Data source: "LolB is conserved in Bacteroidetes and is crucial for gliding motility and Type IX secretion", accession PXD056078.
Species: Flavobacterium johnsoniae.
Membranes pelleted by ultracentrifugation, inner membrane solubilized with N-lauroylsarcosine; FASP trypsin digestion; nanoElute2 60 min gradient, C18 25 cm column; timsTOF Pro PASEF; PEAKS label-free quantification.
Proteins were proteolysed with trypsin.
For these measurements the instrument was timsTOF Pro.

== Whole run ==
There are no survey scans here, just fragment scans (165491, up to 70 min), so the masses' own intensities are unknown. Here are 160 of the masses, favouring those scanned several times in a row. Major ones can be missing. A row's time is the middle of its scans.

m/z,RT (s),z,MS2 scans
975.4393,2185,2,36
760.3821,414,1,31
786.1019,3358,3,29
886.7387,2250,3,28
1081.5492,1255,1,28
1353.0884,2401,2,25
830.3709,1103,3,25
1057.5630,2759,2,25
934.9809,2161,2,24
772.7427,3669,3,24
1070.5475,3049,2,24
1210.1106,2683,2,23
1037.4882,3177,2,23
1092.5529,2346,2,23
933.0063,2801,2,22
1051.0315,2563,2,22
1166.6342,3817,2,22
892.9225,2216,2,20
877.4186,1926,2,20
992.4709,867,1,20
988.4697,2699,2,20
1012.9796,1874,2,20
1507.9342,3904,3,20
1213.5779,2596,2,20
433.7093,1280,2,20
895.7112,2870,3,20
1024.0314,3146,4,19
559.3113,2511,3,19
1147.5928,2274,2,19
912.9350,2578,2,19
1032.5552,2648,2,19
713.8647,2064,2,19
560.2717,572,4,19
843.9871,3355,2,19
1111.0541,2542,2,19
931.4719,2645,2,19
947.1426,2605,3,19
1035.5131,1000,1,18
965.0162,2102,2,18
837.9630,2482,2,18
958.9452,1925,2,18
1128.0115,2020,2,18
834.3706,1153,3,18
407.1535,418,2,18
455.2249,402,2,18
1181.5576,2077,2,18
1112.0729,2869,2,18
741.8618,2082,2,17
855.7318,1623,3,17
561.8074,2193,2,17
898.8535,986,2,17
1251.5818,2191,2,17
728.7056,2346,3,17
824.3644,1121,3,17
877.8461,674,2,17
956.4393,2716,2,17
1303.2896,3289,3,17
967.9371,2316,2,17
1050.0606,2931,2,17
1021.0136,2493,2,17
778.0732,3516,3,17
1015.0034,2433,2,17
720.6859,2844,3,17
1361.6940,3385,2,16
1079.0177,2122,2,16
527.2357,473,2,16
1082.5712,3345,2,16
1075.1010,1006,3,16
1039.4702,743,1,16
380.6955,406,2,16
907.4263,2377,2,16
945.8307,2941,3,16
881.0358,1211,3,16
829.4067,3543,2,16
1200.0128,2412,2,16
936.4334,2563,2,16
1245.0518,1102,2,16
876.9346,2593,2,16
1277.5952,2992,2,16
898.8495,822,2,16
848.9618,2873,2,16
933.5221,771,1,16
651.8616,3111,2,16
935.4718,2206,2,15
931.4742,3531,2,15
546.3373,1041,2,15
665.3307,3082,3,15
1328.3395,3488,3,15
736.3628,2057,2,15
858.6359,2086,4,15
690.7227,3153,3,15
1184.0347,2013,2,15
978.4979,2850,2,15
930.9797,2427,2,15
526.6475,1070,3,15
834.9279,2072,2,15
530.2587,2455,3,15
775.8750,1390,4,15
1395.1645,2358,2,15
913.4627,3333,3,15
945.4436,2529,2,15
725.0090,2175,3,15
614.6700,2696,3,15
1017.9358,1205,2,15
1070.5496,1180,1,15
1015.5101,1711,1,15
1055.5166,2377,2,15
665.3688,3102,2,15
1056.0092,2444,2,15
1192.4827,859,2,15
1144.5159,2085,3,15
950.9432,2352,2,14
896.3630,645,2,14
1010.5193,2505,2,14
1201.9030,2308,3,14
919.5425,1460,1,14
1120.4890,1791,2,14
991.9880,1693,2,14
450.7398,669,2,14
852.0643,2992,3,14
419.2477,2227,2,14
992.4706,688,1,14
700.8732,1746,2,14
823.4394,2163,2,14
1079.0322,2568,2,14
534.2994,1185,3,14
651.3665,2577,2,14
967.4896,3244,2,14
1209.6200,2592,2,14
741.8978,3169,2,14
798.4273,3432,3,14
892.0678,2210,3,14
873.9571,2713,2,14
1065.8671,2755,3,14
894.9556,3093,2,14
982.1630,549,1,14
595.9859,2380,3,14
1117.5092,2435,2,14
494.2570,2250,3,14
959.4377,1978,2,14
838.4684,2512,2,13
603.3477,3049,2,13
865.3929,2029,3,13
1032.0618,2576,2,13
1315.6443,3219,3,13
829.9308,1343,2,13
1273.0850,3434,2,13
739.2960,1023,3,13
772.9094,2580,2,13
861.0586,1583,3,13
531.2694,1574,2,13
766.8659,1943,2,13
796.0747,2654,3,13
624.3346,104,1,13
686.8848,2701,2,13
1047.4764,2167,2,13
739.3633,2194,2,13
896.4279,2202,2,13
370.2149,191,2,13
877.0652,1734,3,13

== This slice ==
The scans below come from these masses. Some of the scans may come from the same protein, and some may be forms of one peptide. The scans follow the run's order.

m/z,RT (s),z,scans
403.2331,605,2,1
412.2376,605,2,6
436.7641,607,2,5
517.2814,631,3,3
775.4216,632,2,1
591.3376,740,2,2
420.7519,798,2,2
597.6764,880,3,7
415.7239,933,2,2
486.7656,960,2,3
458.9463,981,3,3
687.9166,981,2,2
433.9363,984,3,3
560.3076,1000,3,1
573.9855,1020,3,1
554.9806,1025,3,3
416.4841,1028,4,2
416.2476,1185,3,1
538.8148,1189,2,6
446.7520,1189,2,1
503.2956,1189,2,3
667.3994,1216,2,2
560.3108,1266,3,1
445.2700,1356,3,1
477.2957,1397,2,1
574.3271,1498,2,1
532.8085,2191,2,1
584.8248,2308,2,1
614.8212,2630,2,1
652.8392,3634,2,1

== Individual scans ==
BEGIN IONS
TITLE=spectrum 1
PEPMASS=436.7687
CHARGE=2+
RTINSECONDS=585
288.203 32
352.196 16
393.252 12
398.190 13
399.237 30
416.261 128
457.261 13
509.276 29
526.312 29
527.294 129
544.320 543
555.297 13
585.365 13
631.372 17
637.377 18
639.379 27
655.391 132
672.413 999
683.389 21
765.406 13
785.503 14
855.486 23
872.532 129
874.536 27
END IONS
Fragment assignments:
288.203 y2
416.261 y3
544.320 y4
672.413 y5
785.503 y6
393.252 y6²⁺
399.237 y3-NH3
526.312 y4-H2O
527.294 y4-NH3
655.391 y5-NH3
872.532 parent
Possible sequences:
1) SIKQQLR (99%)
From: Large ribosomal subunit protein bL35 (rpmI, A5FP03)

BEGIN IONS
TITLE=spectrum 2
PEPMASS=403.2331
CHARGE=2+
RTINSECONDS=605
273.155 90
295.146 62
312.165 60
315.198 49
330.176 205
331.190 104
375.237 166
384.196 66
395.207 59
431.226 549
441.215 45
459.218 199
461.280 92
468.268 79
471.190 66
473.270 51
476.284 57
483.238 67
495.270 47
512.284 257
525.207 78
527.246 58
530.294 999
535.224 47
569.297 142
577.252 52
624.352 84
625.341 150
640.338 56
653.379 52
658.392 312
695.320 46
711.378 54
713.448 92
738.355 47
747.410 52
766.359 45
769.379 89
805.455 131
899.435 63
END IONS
Fragment assignments:
273.155 y3
330.176 y4
431.226 y5
530.294 y6
658.392 y7
375.237 b3
476.284 b4
312.165 y4-H2O
512.284 y6-H2O
805.455 parent
Possible sequences:
1) FKVTGS[Dehydrated]GK (85%)
2) anything else (15%)
From: Large ribosomal subunit protein bL35 (rpmI, A5FP03)

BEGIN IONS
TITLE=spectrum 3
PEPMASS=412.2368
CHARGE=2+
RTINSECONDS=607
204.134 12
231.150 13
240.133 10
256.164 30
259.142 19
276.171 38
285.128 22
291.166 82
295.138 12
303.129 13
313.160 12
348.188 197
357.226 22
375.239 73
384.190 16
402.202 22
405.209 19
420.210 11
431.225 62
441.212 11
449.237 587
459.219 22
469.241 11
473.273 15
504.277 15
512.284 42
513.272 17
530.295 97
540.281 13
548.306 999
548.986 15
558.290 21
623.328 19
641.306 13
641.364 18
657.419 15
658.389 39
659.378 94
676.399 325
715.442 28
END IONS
Against scan 2, the neutral mass is about 18.01 Da heavier. Shared peaks include scan 2's b3. Shifted by that mass: that scan's y3 to 291.166, y4 to 348.188, y5 to 449.237, y6 to 548.306, y7 to 676.399.
Fragment assignments:
204.134 y2
291.166 y3
348.188 y4
449.237 y5
548.306 y6
676.399 y7
276.171 b2
375.239 b3
431.225 y5-H2O
530.295 y6-H2O
658.389 y7-H2O
659.378 y7-NH3
259.142 b2-NH3
357.226 b3-H2O
303.129 int TGSG
Possible sequences:
1) FKVTGSGK (99%)
From: Large ribosomal subunit protein bL35 (rpmI, A5FP03)

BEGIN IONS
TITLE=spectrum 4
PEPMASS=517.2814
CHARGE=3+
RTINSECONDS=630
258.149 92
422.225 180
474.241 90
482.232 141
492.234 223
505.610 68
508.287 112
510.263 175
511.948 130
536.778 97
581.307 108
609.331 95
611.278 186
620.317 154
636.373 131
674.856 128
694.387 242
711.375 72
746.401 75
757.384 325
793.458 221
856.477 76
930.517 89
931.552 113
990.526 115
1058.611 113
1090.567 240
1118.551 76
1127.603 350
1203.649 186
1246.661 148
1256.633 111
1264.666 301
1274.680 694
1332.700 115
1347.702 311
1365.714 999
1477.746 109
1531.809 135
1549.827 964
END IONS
Fragment assignments:
492.234 y4
620.317 y5
757.384 y6
1127.603 y10
1264.666 y11
422.225 y11³⁺
1365.714 y12
510.263 b5
581.307 b6
694.387 b7
793.458 b8
930.517 b9
1058.611 b10
1274.680 b12
258.149 y2-H2O
1246.661 y11-H2O
1347.702 y12-H2O
674.856 y12-NH3²⁺
1549.827 parent
Possible sequences:
1) ALTHSALVHKTDEK (99%)
From: Large ribosomal subunit protein bL35 (rpmI, A5FP03)

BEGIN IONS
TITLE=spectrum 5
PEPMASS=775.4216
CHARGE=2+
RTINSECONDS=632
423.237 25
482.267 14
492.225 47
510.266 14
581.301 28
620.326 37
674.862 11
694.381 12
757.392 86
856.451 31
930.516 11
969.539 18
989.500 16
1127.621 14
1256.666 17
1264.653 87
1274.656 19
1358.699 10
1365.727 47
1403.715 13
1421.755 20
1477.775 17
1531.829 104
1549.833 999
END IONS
Same neutral mass as scan 4, at another charge and at about the same time. The peaks in common include scan 4's b7, b9, y4, y5, y6, y10, y11 and y12.
Fragment assignments:
492.225 y4
620.326 y5
757.392 y6
856.451 y7
969.539 y8
1127.621 y10
1264.653 y11
1365.727 y12
423.237 b4
510.266 b5
581.301 b6
694.381 b7
930.516 b9
1403.715 b13
1256.666 b12-H2O
1549.833 parent
Possible sequences:
1) ALTHSALVHKTDEK (99%)
From: Large ribosomal subunit protein bL35 (rpmI, A5FP03)

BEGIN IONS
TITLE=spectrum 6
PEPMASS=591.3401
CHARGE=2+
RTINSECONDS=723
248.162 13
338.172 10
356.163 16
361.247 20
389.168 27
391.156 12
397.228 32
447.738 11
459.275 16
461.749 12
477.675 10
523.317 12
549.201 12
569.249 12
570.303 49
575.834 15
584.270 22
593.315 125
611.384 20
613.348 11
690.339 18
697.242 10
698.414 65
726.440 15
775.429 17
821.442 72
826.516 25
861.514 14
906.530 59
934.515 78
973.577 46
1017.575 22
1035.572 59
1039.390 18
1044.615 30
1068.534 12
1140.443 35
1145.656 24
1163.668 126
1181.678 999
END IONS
Fragment assignments:
248.162 y2
361.247 y3
611.384 y5
698.414 y6
826.516 y7
973.577 y8
1044.615 y9
821.442 b7
934.515 b8
1035.572 b9
690.339 b6-H2O
1017.575 b9-H2O
906.530 a8
1181.678 parent
Possible sequences:
1) HAFKSHILTK (99%)
From: Large ribosomal subunit protein bL35 (rpmI, A5FP03)

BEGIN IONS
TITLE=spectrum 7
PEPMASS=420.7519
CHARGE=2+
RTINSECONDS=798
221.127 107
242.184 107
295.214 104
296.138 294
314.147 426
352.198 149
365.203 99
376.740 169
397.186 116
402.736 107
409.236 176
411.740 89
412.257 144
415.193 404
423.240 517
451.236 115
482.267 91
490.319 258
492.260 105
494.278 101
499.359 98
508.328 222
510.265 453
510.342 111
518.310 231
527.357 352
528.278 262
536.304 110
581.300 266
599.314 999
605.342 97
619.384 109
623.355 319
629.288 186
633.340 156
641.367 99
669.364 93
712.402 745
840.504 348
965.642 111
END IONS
Fragment assignments:
314.147 y3
415.193 y4
528.278 y5
599.314 y6
712.402 y7
242.184 b2
527.357 b5
296.138 y3-H2O
397.186 y4-H2O
510.265 y5-H2O
581.300 y6-H2O
295.214 b3-H2O
499.359 a5
411.740 parent-H2O²⁺
352.198 int LTH
Possible sequences:
1) KLALTHSA (99%)
From: Large ribosomal subunit protein bL35 (rpmI, A5FP03)

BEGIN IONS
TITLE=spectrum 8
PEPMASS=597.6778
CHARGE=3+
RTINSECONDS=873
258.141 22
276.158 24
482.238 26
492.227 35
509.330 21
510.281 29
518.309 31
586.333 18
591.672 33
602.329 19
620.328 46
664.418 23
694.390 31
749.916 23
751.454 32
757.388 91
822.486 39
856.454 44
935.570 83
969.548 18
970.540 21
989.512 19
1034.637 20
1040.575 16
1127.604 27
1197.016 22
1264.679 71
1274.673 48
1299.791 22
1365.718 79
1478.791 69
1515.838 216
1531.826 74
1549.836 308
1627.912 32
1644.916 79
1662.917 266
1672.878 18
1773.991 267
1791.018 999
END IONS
Compared with scan 5, the neutral mass is about 241.18 Da heavier. Recurring here: that scan's y4, y5, y6, y7, y8, y10, y11 and y12. Shifted by that mass: scan 5's b4 to 664.418 (b6 here), b5 to 751.454 (b7 here), b6 to 822.486 (b8 here), b7 to 935.570 (b9 here), b13 to 1644.916 (b15 here).
Fragment assignments:
276.158 y2
492.227 y4
620.328 y5
757.388 y6
856.454 y7
969.548 y8
1040.575 y9
1127.604 y10
1264.679 y11
1365.718 y12
1478.791 y13
1549.836 y14
1662.917 y15
664.418 b6
751.454 b7
822.486 b8
935.570 b9
1034.637 b10
1299.791 b12
1644.916 b15
258.141 y2-H2O
1531.826 y14-H2O
749.916 b14-NH3²⁺
1627.912 b15-NH3
591.672 parent-H2O³⁺
1791.018 parent
482.238 int HKTD
Possible sequences:
1) KLALTHSALVHKTDEK (99%)
From: Large ribosomal subunit protein bL35 (rpmI, A5FP03)

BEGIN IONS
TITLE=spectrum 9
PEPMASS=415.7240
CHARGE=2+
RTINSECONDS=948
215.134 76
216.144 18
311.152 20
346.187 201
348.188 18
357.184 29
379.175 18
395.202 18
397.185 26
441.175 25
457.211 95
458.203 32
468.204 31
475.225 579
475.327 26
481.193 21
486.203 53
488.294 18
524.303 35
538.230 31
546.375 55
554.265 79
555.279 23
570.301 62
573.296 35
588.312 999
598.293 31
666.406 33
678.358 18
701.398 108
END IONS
Fragment assignments:
346.187 y3
475.225 y4
588.312 y5
701.398 y6
457.211 y4-H2O
458.203 y4-NH3
570.301 y5-H2O
Possible sequences:
1) ELLENGR (99%)
From: DUF6268 domain-containing protein (SAMN05444388_10159, A0A1M5FR34)

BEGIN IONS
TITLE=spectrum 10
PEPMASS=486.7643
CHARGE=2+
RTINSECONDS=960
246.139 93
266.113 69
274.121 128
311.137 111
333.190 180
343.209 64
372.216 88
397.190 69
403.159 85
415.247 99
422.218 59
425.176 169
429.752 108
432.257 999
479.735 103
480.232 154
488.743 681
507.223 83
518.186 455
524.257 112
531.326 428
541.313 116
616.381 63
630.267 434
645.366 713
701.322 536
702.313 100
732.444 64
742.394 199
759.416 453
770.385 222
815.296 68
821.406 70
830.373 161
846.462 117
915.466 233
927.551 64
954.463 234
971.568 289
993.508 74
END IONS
Fragment assignments:
333.190 y3
432.257 y4
531.326 y5
645.366 y6
759.416 y7
742.394 y7-NH3
311.137 b4-NH3
425.176 b5-NH3
Possible sequences:
1) GGVNNVVSAR (99%)
From: DUF6268 domain-containing protein (SAMN05444388_10159, A0A1M5FR34)

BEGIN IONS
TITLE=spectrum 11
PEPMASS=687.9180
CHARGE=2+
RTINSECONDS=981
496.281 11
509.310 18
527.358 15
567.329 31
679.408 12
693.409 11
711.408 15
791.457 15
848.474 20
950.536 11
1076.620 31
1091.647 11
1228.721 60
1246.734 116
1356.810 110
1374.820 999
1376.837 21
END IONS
Fragment assignments: none made
Possible sequences: no reliable match

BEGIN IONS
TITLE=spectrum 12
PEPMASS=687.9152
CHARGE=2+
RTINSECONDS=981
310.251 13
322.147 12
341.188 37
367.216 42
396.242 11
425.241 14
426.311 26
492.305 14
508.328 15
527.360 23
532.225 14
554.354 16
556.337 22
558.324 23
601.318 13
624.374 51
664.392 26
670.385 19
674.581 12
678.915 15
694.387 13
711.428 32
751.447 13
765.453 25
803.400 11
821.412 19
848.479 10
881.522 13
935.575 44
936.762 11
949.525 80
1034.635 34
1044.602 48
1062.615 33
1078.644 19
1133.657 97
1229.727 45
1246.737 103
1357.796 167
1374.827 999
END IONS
Relative to scan 8, this peptide measures about 416.20 Da lighter. Shared peaks include that scan's b7, b9 and b10. Moved by the same mass: that scan's y6 to 341.188 (y2 here), y9 to 624.374 (y5 here), y11 to 848.479 (y7 here), y12 to 949.525 (y8 here), y13 to 1062.615 (y9 here).
Fragment assignments:
341.188 y2
624.374 y5
711.428 y6
848.479 y7
949.525 y8
1062.615 y9
1133.657 y10
1246.737 y11
426.311 b4
527.360 b5
751.447 b7
935.575 b9
1034.635 b10
694.387 y6-NH3
1044.602 y9-H2O
558.324 y10-H2O²⁺
1229.727 y11-NH3
367.216 b7-H2O²⁺
678.915 parent-H2O²⁺
1374.827 parent
Possible sequences:
1) KLALTHSALVH[Carbamidomethyl]K (70%)
2) anything else (30%)
From: Large ribosomal subunit protein bL35 (rpmI, A5FP03), if the peptide is right

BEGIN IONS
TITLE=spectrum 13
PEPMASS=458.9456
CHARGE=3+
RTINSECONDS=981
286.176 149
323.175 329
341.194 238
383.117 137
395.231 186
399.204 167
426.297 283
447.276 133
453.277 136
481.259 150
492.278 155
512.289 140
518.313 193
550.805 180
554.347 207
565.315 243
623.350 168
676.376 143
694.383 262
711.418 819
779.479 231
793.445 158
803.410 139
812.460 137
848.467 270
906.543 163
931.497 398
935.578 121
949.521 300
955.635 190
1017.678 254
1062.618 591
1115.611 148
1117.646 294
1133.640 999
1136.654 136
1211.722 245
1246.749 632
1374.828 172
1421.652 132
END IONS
Relative to scan 8, this peptide measures about 416.20 Da lighter. Shared peaks include scan 8's b9. Moved by the same mass: scan 8's y6 to 341.194 (y2 here), y10 to 711.418 (y6 here), y11 to 848.467 (y7 here), y12 to 949.521 (y8 here), y13 to 1062.618 (y9 here).
Fragment assignments:
341.194 y2
711.418 y6
848.467 y7
949.521 y8
1062.618 y9
1133.640 y10
1246.749 y11
935.578 b9
694.383 y6-NH3
931.497 y8-H2O
1115.611 y10-H2O
453.277 parent-NH3³⁺
1374.828 parent
286.176 int ALT
Possible sequences:
1) KLALTHSALVH[Carbamidomethyl]K (70%)
2) KLALTHSALVHK[Carbamidomethyl] (5%)
3) anything else (25%)
Same sequence; the site is what is uncertain.
From: Large ribosomal subunit protein bL35 (rpmI, A5FP03), if the peptide is right

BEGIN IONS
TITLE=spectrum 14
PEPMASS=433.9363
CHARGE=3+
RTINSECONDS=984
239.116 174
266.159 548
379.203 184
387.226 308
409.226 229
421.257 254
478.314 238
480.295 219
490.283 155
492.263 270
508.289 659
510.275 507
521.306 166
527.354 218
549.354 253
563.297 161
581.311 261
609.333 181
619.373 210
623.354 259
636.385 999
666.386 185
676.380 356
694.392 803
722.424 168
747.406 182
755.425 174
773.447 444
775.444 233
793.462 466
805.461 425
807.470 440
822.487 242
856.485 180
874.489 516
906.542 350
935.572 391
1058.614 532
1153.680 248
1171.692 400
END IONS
Fragment assignments: none made
Possible sequences: unidentified

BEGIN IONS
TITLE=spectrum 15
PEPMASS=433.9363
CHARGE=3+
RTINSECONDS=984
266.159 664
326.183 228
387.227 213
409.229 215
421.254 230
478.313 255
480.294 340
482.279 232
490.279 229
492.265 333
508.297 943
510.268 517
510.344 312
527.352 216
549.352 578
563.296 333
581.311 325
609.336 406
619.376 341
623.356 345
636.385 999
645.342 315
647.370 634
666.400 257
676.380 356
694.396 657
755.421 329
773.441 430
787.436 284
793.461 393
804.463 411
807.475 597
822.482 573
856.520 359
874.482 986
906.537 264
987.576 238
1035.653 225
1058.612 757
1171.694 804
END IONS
Fragment assignments: none made
Possible sequences: unassigned

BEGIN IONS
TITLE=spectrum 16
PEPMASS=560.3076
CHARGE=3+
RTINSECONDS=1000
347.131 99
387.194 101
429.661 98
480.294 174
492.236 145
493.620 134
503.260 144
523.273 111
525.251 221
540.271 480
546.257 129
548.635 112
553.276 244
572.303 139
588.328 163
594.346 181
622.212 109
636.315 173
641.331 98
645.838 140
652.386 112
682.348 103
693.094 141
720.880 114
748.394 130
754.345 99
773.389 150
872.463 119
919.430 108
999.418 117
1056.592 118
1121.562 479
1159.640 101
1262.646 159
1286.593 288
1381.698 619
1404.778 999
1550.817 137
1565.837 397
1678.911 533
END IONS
Fragment assignments: none made
Possible sequences: no confident match

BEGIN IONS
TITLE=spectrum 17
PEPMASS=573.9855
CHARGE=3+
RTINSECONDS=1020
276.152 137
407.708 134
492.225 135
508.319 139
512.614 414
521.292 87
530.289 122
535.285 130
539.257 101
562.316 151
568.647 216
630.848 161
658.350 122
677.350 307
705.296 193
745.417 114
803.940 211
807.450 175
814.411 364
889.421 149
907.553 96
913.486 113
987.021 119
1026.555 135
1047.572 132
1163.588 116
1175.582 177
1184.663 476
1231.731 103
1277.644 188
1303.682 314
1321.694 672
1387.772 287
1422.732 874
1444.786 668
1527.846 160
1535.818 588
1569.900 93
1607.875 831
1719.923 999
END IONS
Relative to scan 5, the neutral mass is about 170.11 Da heavier. Recurring here: that scan's y4. Shifted by that mass: that scan's y7 to 1026.555 (y8 here), y12 to 1535.818 (y13 here).
Fragment assignments:
276.152 y2
492.225 y4
677.350 y5
814.411 y6
407.708 y6²⁺
913.486 y7
1026.555 y8
1321.694 y11
1422.732 y12
1535.818 y13
512.614 y13³⁺
803.940 y14²⁺
1444.786 b13
1303.682 y11-H2O
539.257 int HK[Carbamidomethyl]TD
Possible sequences:
1) LALTHSALVHK[Carbamidomethyl]TDEK (85%)
2) anything else (15%)
From: Large ribosomal subunit protein bL35 (rpmI, A5FP03)

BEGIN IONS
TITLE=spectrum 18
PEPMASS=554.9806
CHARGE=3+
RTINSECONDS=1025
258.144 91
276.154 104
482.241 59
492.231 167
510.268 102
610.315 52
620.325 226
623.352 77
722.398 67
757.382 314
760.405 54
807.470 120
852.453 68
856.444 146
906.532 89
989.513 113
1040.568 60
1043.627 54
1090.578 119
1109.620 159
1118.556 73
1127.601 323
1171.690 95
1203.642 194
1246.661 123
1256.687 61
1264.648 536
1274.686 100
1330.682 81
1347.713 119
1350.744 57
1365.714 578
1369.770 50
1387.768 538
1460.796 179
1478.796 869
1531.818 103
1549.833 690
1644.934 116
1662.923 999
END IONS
Compared with scan 17, this peptide measures about 57.01 Da lighter. Recurring here: scan 17's y2 and y4. Shifted by that mass: scan 17's b13 to 1387.768, y5 to 620.325, y6 to 757.382, y12 to 1365.714, y13 to 1478.796.
Fragment assignments:
276.154 y2
492.231 y4
620.325 y5
757.382 y6
856.444 y7
1040.568 y9
1127.601 y10
1264.648 y11
1365.714 y12
1478.796 y13
1549.833 y14
623.352 b6
807.470 b8
906.532 b9
1171.690 b11
1387.768 b13
258.144 y2-H2O
1246.661 y11-H2O
1347.713 y12-H2O
1460.796 y13-H2O
1531.818 y14-H2O
1369.770 b13-H2O
1662.923 parent
Possible sequences:
1) LALTHSALVHKTDEK (99%)
From: Large ribosomal subunit protein bL35 (rpmI, A5FP03)

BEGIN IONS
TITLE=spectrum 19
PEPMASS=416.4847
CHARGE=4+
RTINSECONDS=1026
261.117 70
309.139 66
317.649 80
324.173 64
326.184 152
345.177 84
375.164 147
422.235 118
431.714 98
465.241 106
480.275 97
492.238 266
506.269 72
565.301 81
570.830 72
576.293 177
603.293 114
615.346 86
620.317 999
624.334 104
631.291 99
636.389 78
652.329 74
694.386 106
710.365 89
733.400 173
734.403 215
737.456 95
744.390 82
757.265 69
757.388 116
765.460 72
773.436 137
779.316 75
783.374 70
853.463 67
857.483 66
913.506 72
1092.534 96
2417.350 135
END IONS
Same neutral mass as scan 18, in a different charge state and at about the same time. Shared peaks include that scan's y4, y5 and y6.
Fragment assignments:
492.238 y4
620.317 y5
757.388 y6
694.386 b7
506.269 b14³⁺
603.293 y5-NH3
624.334 y11-NH3²⁺
345.177 int KTD
Possible sequences:
1) LALTHSALVHKTDEK (90%)
From: Large ribosomal subunit protein bL35 (rpmI, A5FP03)

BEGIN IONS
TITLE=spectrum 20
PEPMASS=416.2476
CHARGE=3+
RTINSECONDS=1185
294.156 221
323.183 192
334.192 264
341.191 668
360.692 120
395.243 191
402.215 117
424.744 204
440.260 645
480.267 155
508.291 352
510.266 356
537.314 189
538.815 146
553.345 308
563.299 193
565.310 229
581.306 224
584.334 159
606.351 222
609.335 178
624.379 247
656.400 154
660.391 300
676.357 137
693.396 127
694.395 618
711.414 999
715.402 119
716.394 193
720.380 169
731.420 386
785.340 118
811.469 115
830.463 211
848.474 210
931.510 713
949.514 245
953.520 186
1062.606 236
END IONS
Against scan 18, the neutral mass is about 416.20 Da lighter. Shifted by that mass: that scan's y6 to 341.191 (y2 here), y9 to 624.379 (y5 here), y10 to 711.414 (y6 here), y12 to 949.514 (y8 here), y13 to 1062.606 (y9 here).
Fragment assignments:
341.191 y2
440.260 y3
553.345 y4
624.379 y5
711.414 y6
848.474 y7
424.744 y7²⁺
949.514 y8
1062.606 y9
694.395 b7
323.183 y2-H2O
693.396 y6-H2O
830.463 y7-H2O
931.510 y8-H2O
294.156 int VH[Carbamidomethyl]
Possible sequences:
1) LALTHSALVH[Carbamidomethyl]K (65%)
2) LALTHSALVHK[Carbamidomethyl] (5%)
3) anything else (30%)
Same sequence; the site is what is uncertain.
From: Large ribosomal subunit protein bL35 (rpmI, A5FP03), if the peptide is right

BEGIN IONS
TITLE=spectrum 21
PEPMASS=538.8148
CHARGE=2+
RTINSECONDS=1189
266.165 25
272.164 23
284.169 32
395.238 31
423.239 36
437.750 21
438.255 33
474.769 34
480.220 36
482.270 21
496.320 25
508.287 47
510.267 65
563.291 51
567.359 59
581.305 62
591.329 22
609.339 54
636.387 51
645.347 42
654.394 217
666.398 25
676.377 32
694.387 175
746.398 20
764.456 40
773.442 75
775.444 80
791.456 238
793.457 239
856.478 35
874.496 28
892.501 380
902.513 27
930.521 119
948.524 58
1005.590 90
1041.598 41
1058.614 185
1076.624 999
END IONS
Relative to scan 4, this peptide measures about 473.21 Da lighter. Shared peaks include scan 4's b5, b6, b7, b8 and b9. Shifted by that mass: that scan's y6 to 284.169 (y2 here), y10 to 654.394 (y6 here), y11 to 791.456 (y7 here), y12 to 892.501 (y8 here).
Fragment assignments:
284.169 y2
496.320 y4
567.359 y5
654.394 y6
791.456 y7
892.501 y8
1005.590 y9
423.239 b4
510.267 b5
581.305 b6
694.387 b7
793.457 b8
930.521 b9
636.387 y6-H2O
773.442 y7-H2O
874.496 y8-H2O
437.750 y8-H2O²⁺
563.291 b6-H2O
676.377 b7-H2O
775.444 b8-H2O
395.238 a4
482.270 a5
666.398 a7
1076.624 parent
Possible sequences:
1) ALTHSALVHK (99%)
From: Large ribosomal subunit protein bL35 (rpmI, A5FP03)

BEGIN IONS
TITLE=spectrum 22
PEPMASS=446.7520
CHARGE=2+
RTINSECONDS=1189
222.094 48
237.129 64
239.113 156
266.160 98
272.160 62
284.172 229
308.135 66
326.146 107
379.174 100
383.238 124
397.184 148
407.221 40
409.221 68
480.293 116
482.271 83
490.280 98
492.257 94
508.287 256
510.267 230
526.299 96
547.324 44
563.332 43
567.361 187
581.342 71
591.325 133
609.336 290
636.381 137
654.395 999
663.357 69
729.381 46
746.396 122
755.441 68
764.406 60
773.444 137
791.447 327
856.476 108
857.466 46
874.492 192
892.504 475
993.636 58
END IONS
Against scan 21, the neutral mass is about 184.13 Da lighter. Recurring here: scan 21's y2, y5, y6 and y7. Moved by the same mass: scan 21's b4 to 239.113 (b2 here), b5 to 326.146 (b3 here), b6 to 397.184 (b4 here), b7 to 510.267 (b5 here), b8 to 609.336 (b6 here).
Fragment assignments:
284.172 y2
383.238 y3
567.361 y5
654.395 y6
791.447 y7
239.113 b2
326.146 b3
397.184 b4
510.267 b5
609.336 b6
746.396 b7
266.160 y2-H2O
636.381 y6-H2O
773.444 y7-H2O
308.135 b3-H2O
379.174 b4-H2O
492.257 b5-H2O
591.325 b6-H2O
482.271 a5
581.342 a6
892.504 parent
272.160 int SAL
409.221 int HSAL
Possible sequences:
1) THSALVHK (99%)
From: Large ribosomal subunit protein bL35 (rpmI, A5FP03)

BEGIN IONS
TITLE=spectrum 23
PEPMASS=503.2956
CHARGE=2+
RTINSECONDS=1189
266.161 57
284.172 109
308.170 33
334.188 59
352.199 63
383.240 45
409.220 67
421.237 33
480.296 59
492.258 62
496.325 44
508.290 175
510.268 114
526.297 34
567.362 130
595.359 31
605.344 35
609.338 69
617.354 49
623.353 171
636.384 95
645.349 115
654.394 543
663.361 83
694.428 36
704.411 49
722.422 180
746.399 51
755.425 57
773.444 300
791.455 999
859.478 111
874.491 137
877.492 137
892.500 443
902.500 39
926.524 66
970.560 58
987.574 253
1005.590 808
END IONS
Compared with scan 21, the neutral mass is about 71.04 Da lighter. Shared peaks include that scan's y2, y4, y5, y6, y7 and y8. Shifted by that mass: that scan's b4 to 352.199 (b3 here), b6 to 510.268 (b5 here), b7 to 623.353 (b6 here), b8 to 722.422 (b7 here), b9 to 859.478 (b8 here).
Fragment assignments:
284.172 y2
383.240 y3
496.325 y4
567.362 y5
654.394 y6
791.455 y7
892.500 y8
352.199 b3
510.268 b5
623.353 b6
722.422 b7
859.478 b8
266.161 y2-H2O
636.384 y6-H2O
773.444 y7-H2O
874.491 y8-H2O
334.188 b3-H2O
492.258 b5-H2O
605.344 b6-H2O
704.411 b7-H2O
421.237 b8-H2O²⁺
595.359 a6
694.428 a7
1005.590 parent
409.220 int HSAL
Possible sequences:
1) LTHSALVHK (99%)
From: Large ribosomal subunit protein bL35 (rpmI, A5FP03)

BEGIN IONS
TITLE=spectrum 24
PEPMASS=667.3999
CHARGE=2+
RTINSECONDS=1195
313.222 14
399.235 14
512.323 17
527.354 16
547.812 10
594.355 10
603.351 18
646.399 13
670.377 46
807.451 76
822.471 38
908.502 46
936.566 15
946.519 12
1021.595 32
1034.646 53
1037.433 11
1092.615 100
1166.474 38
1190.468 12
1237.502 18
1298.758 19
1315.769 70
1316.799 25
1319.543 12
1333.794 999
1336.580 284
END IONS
Compared with scan 8, the neutral mass is about 457.23 Da lighter. Shared peaks include scan 8's b8 and b10. Shifted by that mass: that scan's y7 to 399.235 (y3 here), y8 to 512.323 (y4 here), y10 to 670.377 (y6 here), y11 to 807.451 (y7 here), y12 to 908.502 (y8 here).
Fragment assignments:
399.235 y3
512.323 y4
670.377 y6
807.451 y7
908.502 y8
1021.595 y9
1092.615 y10
603.351 y11²⁺
313.222 b3
527.354 b5
822.471 b8
1034.646 b10
594.355 b11²⁺
646.399 b6-H2O
1333.794 parent
Possible sequences:
1) KLALTHSALVH[Oxidation]K (75%)
2) anything else (25%)
From: Large ribosomal subunit protein bL35 (rpmI, A5FP03), if the peptide is right

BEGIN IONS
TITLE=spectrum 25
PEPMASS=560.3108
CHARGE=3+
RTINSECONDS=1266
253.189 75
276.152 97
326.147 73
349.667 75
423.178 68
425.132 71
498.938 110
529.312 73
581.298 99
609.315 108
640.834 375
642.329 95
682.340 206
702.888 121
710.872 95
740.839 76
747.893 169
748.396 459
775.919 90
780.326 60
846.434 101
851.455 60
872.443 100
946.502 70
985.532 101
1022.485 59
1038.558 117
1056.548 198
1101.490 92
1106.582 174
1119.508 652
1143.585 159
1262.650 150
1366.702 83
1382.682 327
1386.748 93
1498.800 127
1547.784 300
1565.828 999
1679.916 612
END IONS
Against scan 18, this peptide measures about 15.99 Da heavier. The peaks in common include that scan's y2. Shifted by that mass: that scan's y7 to 872.443, y9 to 1056.548, y10 to 1143.585, y14 to 1565.828.
Fragment assignments:
276.152 y2
872.443 y7
985.532 y8
1056.548 y9
1143.585 y10
640.834 y11²⁺
747.893 y13²⁺
1565.828 y14
1038.558 y9-H2O
1262.650 y11-H2O
682.340 y12-H2O²⁺
1547.784 y14-H2O
1386.748 b13-NH3
Possible sequences:
1) LALTHSALVH[Oxidation]KTDEK (70%)
2) anything else (30%)
From: Large ribosomal subunit protein bL35 (rpmI, A5FP03), if the peptide is right

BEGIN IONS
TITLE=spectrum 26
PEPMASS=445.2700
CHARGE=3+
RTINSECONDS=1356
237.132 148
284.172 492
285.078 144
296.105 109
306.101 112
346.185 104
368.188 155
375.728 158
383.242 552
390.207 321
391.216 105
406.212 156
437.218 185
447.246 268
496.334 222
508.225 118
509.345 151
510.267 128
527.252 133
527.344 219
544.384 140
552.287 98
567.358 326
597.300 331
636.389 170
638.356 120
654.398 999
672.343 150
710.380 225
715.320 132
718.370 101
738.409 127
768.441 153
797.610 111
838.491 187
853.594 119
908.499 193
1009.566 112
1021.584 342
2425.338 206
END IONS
Compared with scan 21, the neutral mass is about 257.17 Da heavier. Shared peaks include that scan's y2, y5 and y6. Shifted by that mass: that scan's b6 to 838.491 (b8 here).
Fragment assignments:
284.172 y2
383.242 y3
496.334 y4
567.358 y5
654.398 y6
908.499 y8
1021.584 y9
838.491 b8
636.389 y6-H2O
509.345 b5-H2O
Possible sequences:
1) KLALTH[Oxidation]SALVHK (75%)
2) anything else (25%)
From: Large ribosomal subunit protein bL35 (rpmI, A5FP03), if the peptide is right

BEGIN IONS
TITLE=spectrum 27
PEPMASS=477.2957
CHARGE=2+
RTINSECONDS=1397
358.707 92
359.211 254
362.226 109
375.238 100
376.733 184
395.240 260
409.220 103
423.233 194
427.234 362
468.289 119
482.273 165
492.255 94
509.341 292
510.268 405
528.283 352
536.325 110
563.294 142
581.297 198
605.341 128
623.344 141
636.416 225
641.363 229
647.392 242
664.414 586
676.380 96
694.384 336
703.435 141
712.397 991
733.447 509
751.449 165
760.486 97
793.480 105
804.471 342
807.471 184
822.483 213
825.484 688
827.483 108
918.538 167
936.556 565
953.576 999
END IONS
Against scan 7, this peptide measures about 113.09 Da heavier. Shifted by that mass: scan 7's y3 to 427.234 (y4 here), y4 to 528.283 (y5 here), y5 to 641.363 (y6 here), y6 to 712.397 (y7 here), y7 to 825.484 (y8 here).
Fragment assignments:
427.234 y4
528.283 y5
641.363 y6
712.397 y7
825.484 y8
664.414 b6
751.449 b7
822.483 b8
409.220 y4-H2O
510.268 y5-H2O
623.344 y6-H2O
694.384 y7-H2O
807.471 y8-H2O
509.341 b5-H2O
647.392 b6-NH3
733.447 b7-H2O
804.471 b8-H2O
636.416 a6
468.289 parent-H2O²⁺
953.576 parent
423.233 int ALTH
Possible sequences:
1) KLALTHSAL (99%)
From: Large ribosomal subunit protein bL35 (rpmI, A5FP03)

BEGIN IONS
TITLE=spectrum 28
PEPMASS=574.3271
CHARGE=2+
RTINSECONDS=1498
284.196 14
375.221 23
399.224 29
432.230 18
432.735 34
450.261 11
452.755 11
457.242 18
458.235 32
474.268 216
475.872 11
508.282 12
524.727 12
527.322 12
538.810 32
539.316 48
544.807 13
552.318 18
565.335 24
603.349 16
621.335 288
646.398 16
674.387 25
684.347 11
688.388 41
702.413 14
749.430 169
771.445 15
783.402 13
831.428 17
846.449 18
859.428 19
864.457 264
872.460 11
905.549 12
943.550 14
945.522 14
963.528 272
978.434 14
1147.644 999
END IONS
Fragment assignments:
474.268 y4
621.335 y5
749.430 y6
375.221 y6²⁺
864.457 y7
432.735 y7²⁺
963.528 y8
538.810 y9²⁺
284.196 b3
399.224 b4
527.322 b5
674.387 b6
771.445 b7
457.242 y4-NH3
846.449 y7-H2O
945.522 y8-H2O
646.398 a6
1147.644 parent
Possible sequences:
1) ALVDKFPTTR (80%)
2) AIVDKFPTTR (15%)
Leucine and isoleucine cannot be told apart here.
From: DUF6268 domain-containing protein (SAMN05444388_10159, A0A1M5FR34)

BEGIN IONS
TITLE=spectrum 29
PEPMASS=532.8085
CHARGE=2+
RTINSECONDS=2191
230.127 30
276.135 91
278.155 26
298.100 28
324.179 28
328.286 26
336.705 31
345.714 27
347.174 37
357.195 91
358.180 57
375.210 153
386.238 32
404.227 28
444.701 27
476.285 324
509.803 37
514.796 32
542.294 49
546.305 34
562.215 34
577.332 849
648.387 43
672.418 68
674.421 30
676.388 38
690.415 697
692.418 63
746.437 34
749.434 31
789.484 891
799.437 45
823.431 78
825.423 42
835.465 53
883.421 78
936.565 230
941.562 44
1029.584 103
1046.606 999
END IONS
Fragment assignments:
476.285 y4
577.332 y5
690.415 y6
345.714 y6²⁺
789.484 y7
936.565 y8
276.135 b2
375.210 b3
336.705 y6-H2O²⁺
386.238 y7-H2O²⁺
357.195 b3-H2O
358.180 b3-NH3
Possible sequences:
1) QFVLTTSLR (99%)
From: DUF6268 domain-containing protein (SAMN05444388_10159, A0A1M5FR34)

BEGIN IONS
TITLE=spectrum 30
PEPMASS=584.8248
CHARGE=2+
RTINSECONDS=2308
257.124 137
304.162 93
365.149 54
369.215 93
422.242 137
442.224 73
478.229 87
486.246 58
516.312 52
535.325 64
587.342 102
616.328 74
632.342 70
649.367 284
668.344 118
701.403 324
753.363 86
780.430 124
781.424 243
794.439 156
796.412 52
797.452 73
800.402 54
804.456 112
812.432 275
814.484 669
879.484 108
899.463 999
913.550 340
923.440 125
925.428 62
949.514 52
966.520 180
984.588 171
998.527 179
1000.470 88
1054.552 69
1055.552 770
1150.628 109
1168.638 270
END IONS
Fragment assignments:
422.242 y3
535.325 y4
649.367 y5
812.432 y6
899.463 y7
998.527 y8
1055.552 y9
632.342 y5-NH3
1168.638 parent
365.149 int SYN
478.229 int SYNL
Possible sequences:
1) IGVSYNLFQK (99%)
From: DUF6268 domain-containing protein (SAMN05444388_10159, A0A1M5FR34)
Looks chimeric with: ANAVLNALVER [z=2] - b3 257.124, y2 304.162, y4 516.312, y7 814.484, y8 913.550, y9 984.588

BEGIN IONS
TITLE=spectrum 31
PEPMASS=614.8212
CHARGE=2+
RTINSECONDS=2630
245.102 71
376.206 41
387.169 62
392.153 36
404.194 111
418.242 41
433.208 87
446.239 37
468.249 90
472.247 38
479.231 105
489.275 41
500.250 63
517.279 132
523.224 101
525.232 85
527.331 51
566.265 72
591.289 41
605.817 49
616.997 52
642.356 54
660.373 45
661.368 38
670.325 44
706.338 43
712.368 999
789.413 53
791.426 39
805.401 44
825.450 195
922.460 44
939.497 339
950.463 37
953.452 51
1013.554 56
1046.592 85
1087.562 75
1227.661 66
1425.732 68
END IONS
Fragment assignments:
468.249 y4
712.368 y6
825.450 y7
939.497 y8
404.194 b4
517.279 b5
387.169 b4-NH3
500.250 b5-NH3
605.817 parent-H2O²⁺
446.239 int AFNL
479.231 int PFYA
566.265 int PFYAS
Possible sequences:
1) AAFNLPFYASK (90%)
From: DUF6268 domain-containing protein (SAMN05444388_10159, A0A1M5FR34)

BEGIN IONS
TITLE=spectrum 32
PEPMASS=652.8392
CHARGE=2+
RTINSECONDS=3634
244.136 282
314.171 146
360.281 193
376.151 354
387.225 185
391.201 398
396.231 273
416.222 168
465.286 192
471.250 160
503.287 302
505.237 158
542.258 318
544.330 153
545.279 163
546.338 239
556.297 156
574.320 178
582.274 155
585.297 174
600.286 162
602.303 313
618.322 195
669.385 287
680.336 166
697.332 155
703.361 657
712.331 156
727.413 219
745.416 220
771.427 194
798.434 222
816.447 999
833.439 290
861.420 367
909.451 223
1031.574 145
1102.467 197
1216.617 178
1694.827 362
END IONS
Fragment assignments: none made
Possible sequences: unassigned

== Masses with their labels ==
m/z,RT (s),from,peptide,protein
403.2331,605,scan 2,FKVTGS[Dehydrated]GK,rpmI
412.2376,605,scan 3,FKVTGSGK,rpmI
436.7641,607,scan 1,SIKQQLR,rpmI
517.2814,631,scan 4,ALTHSALVHKTDEK,rpmI
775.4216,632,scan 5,ALTHSALVHKTDEK,rpmI
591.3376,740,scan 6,HAFKSHILTK,rpmI
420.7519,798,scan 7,KLALTHSA,rpmI
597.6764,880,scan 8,KLALTHSALVHKTDEK,rpmI
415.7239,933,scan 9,ELLENGR,DUF6268 domain-containing protein (A0A1M5FR34)
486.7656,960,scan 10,GGVNNVVSAR,DUF6268 domain-containing protein (A0A1M5FR34)
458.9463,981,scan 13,KLALTHSALVH[Carbamidomethyl]K (uncertain),"rpmI, if the peptide is right"
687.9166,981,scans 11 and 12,KLALTHSALVH[Carbamidomethyl]K (uncertain),"rpmI, if the peptide is right"
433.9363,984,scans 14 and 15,unlabelled,-
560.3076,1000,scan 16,unlabelled,-
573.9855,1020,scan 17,LALTHSALVHK[Carbamidomethyl]TDEK,rpmI
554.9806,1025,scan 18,LALTHSALVHKTDEK,rpmI
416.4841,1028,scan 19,LALTHSALVHKTDEK,rpmI
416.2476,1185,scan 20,LALTHSALVH[Carbamidomethyl]K (uncertain),"rpmI, if the peptide is right"
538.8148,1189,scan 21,ALTHSALVHK,rpmI
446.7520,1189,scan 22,THSALVHK,rpmI
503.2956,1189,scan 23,LTHSALVHK,rpmI
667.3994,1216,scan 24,KLALTHSALVH[Oxidation]K (uncertain),"rpmI, if the peptide is right"
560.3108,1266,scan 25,LALTHSALVH[Oxidation]KTDEK (uncertain),"rpmI, if the peptide is right"
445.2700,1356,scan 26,KLALTH[Oxidation]SALVHK (uncertain),"rpmI, if the peptide is right"
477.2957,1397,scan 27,KLALTHSAL,rpmI
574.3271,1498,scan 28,ALVDKFPTTR (I or L uncertain),DUF6268 domain-containing protein (A0A1M5FR34)
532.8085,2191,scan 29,QFVLTTSLR,DUF6268 domain-containing protein (A0A1M5FR34)
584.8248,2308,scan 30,IGVSYNLFQK,DUF6268 domain-containing protein (A0A1M5FR34)
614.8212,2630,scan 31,AAFNLPFYASK,DUF6268 domain-containing protein (A0A1M5FR34)
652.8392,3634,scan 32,unlabelled,-

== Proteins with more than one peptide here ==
- Scans 1, 2, 3, 4, 5, 6, 7, 8, 17, 18, 19, 21, 22, 23 and 27: 11 peptides of Large ribosomal subunit protein bL35 (rpmI, A5FP03). These scans cover residues 14-21, 26-35 and 41-63 of its 65 residues. Scans 12, 13, 20, 24, 25 and 26 may belong here too.
- Scans 9, 10, 28, 29, 30 and 31: 6 peptides of DUF6268 domain-containing protein (SAMN05444388_10159, A0A1M5FR34). These scans cover residues 32-41, 77-87, 90-98, 227-233, 285-294 and 319-328 of its 329 residues.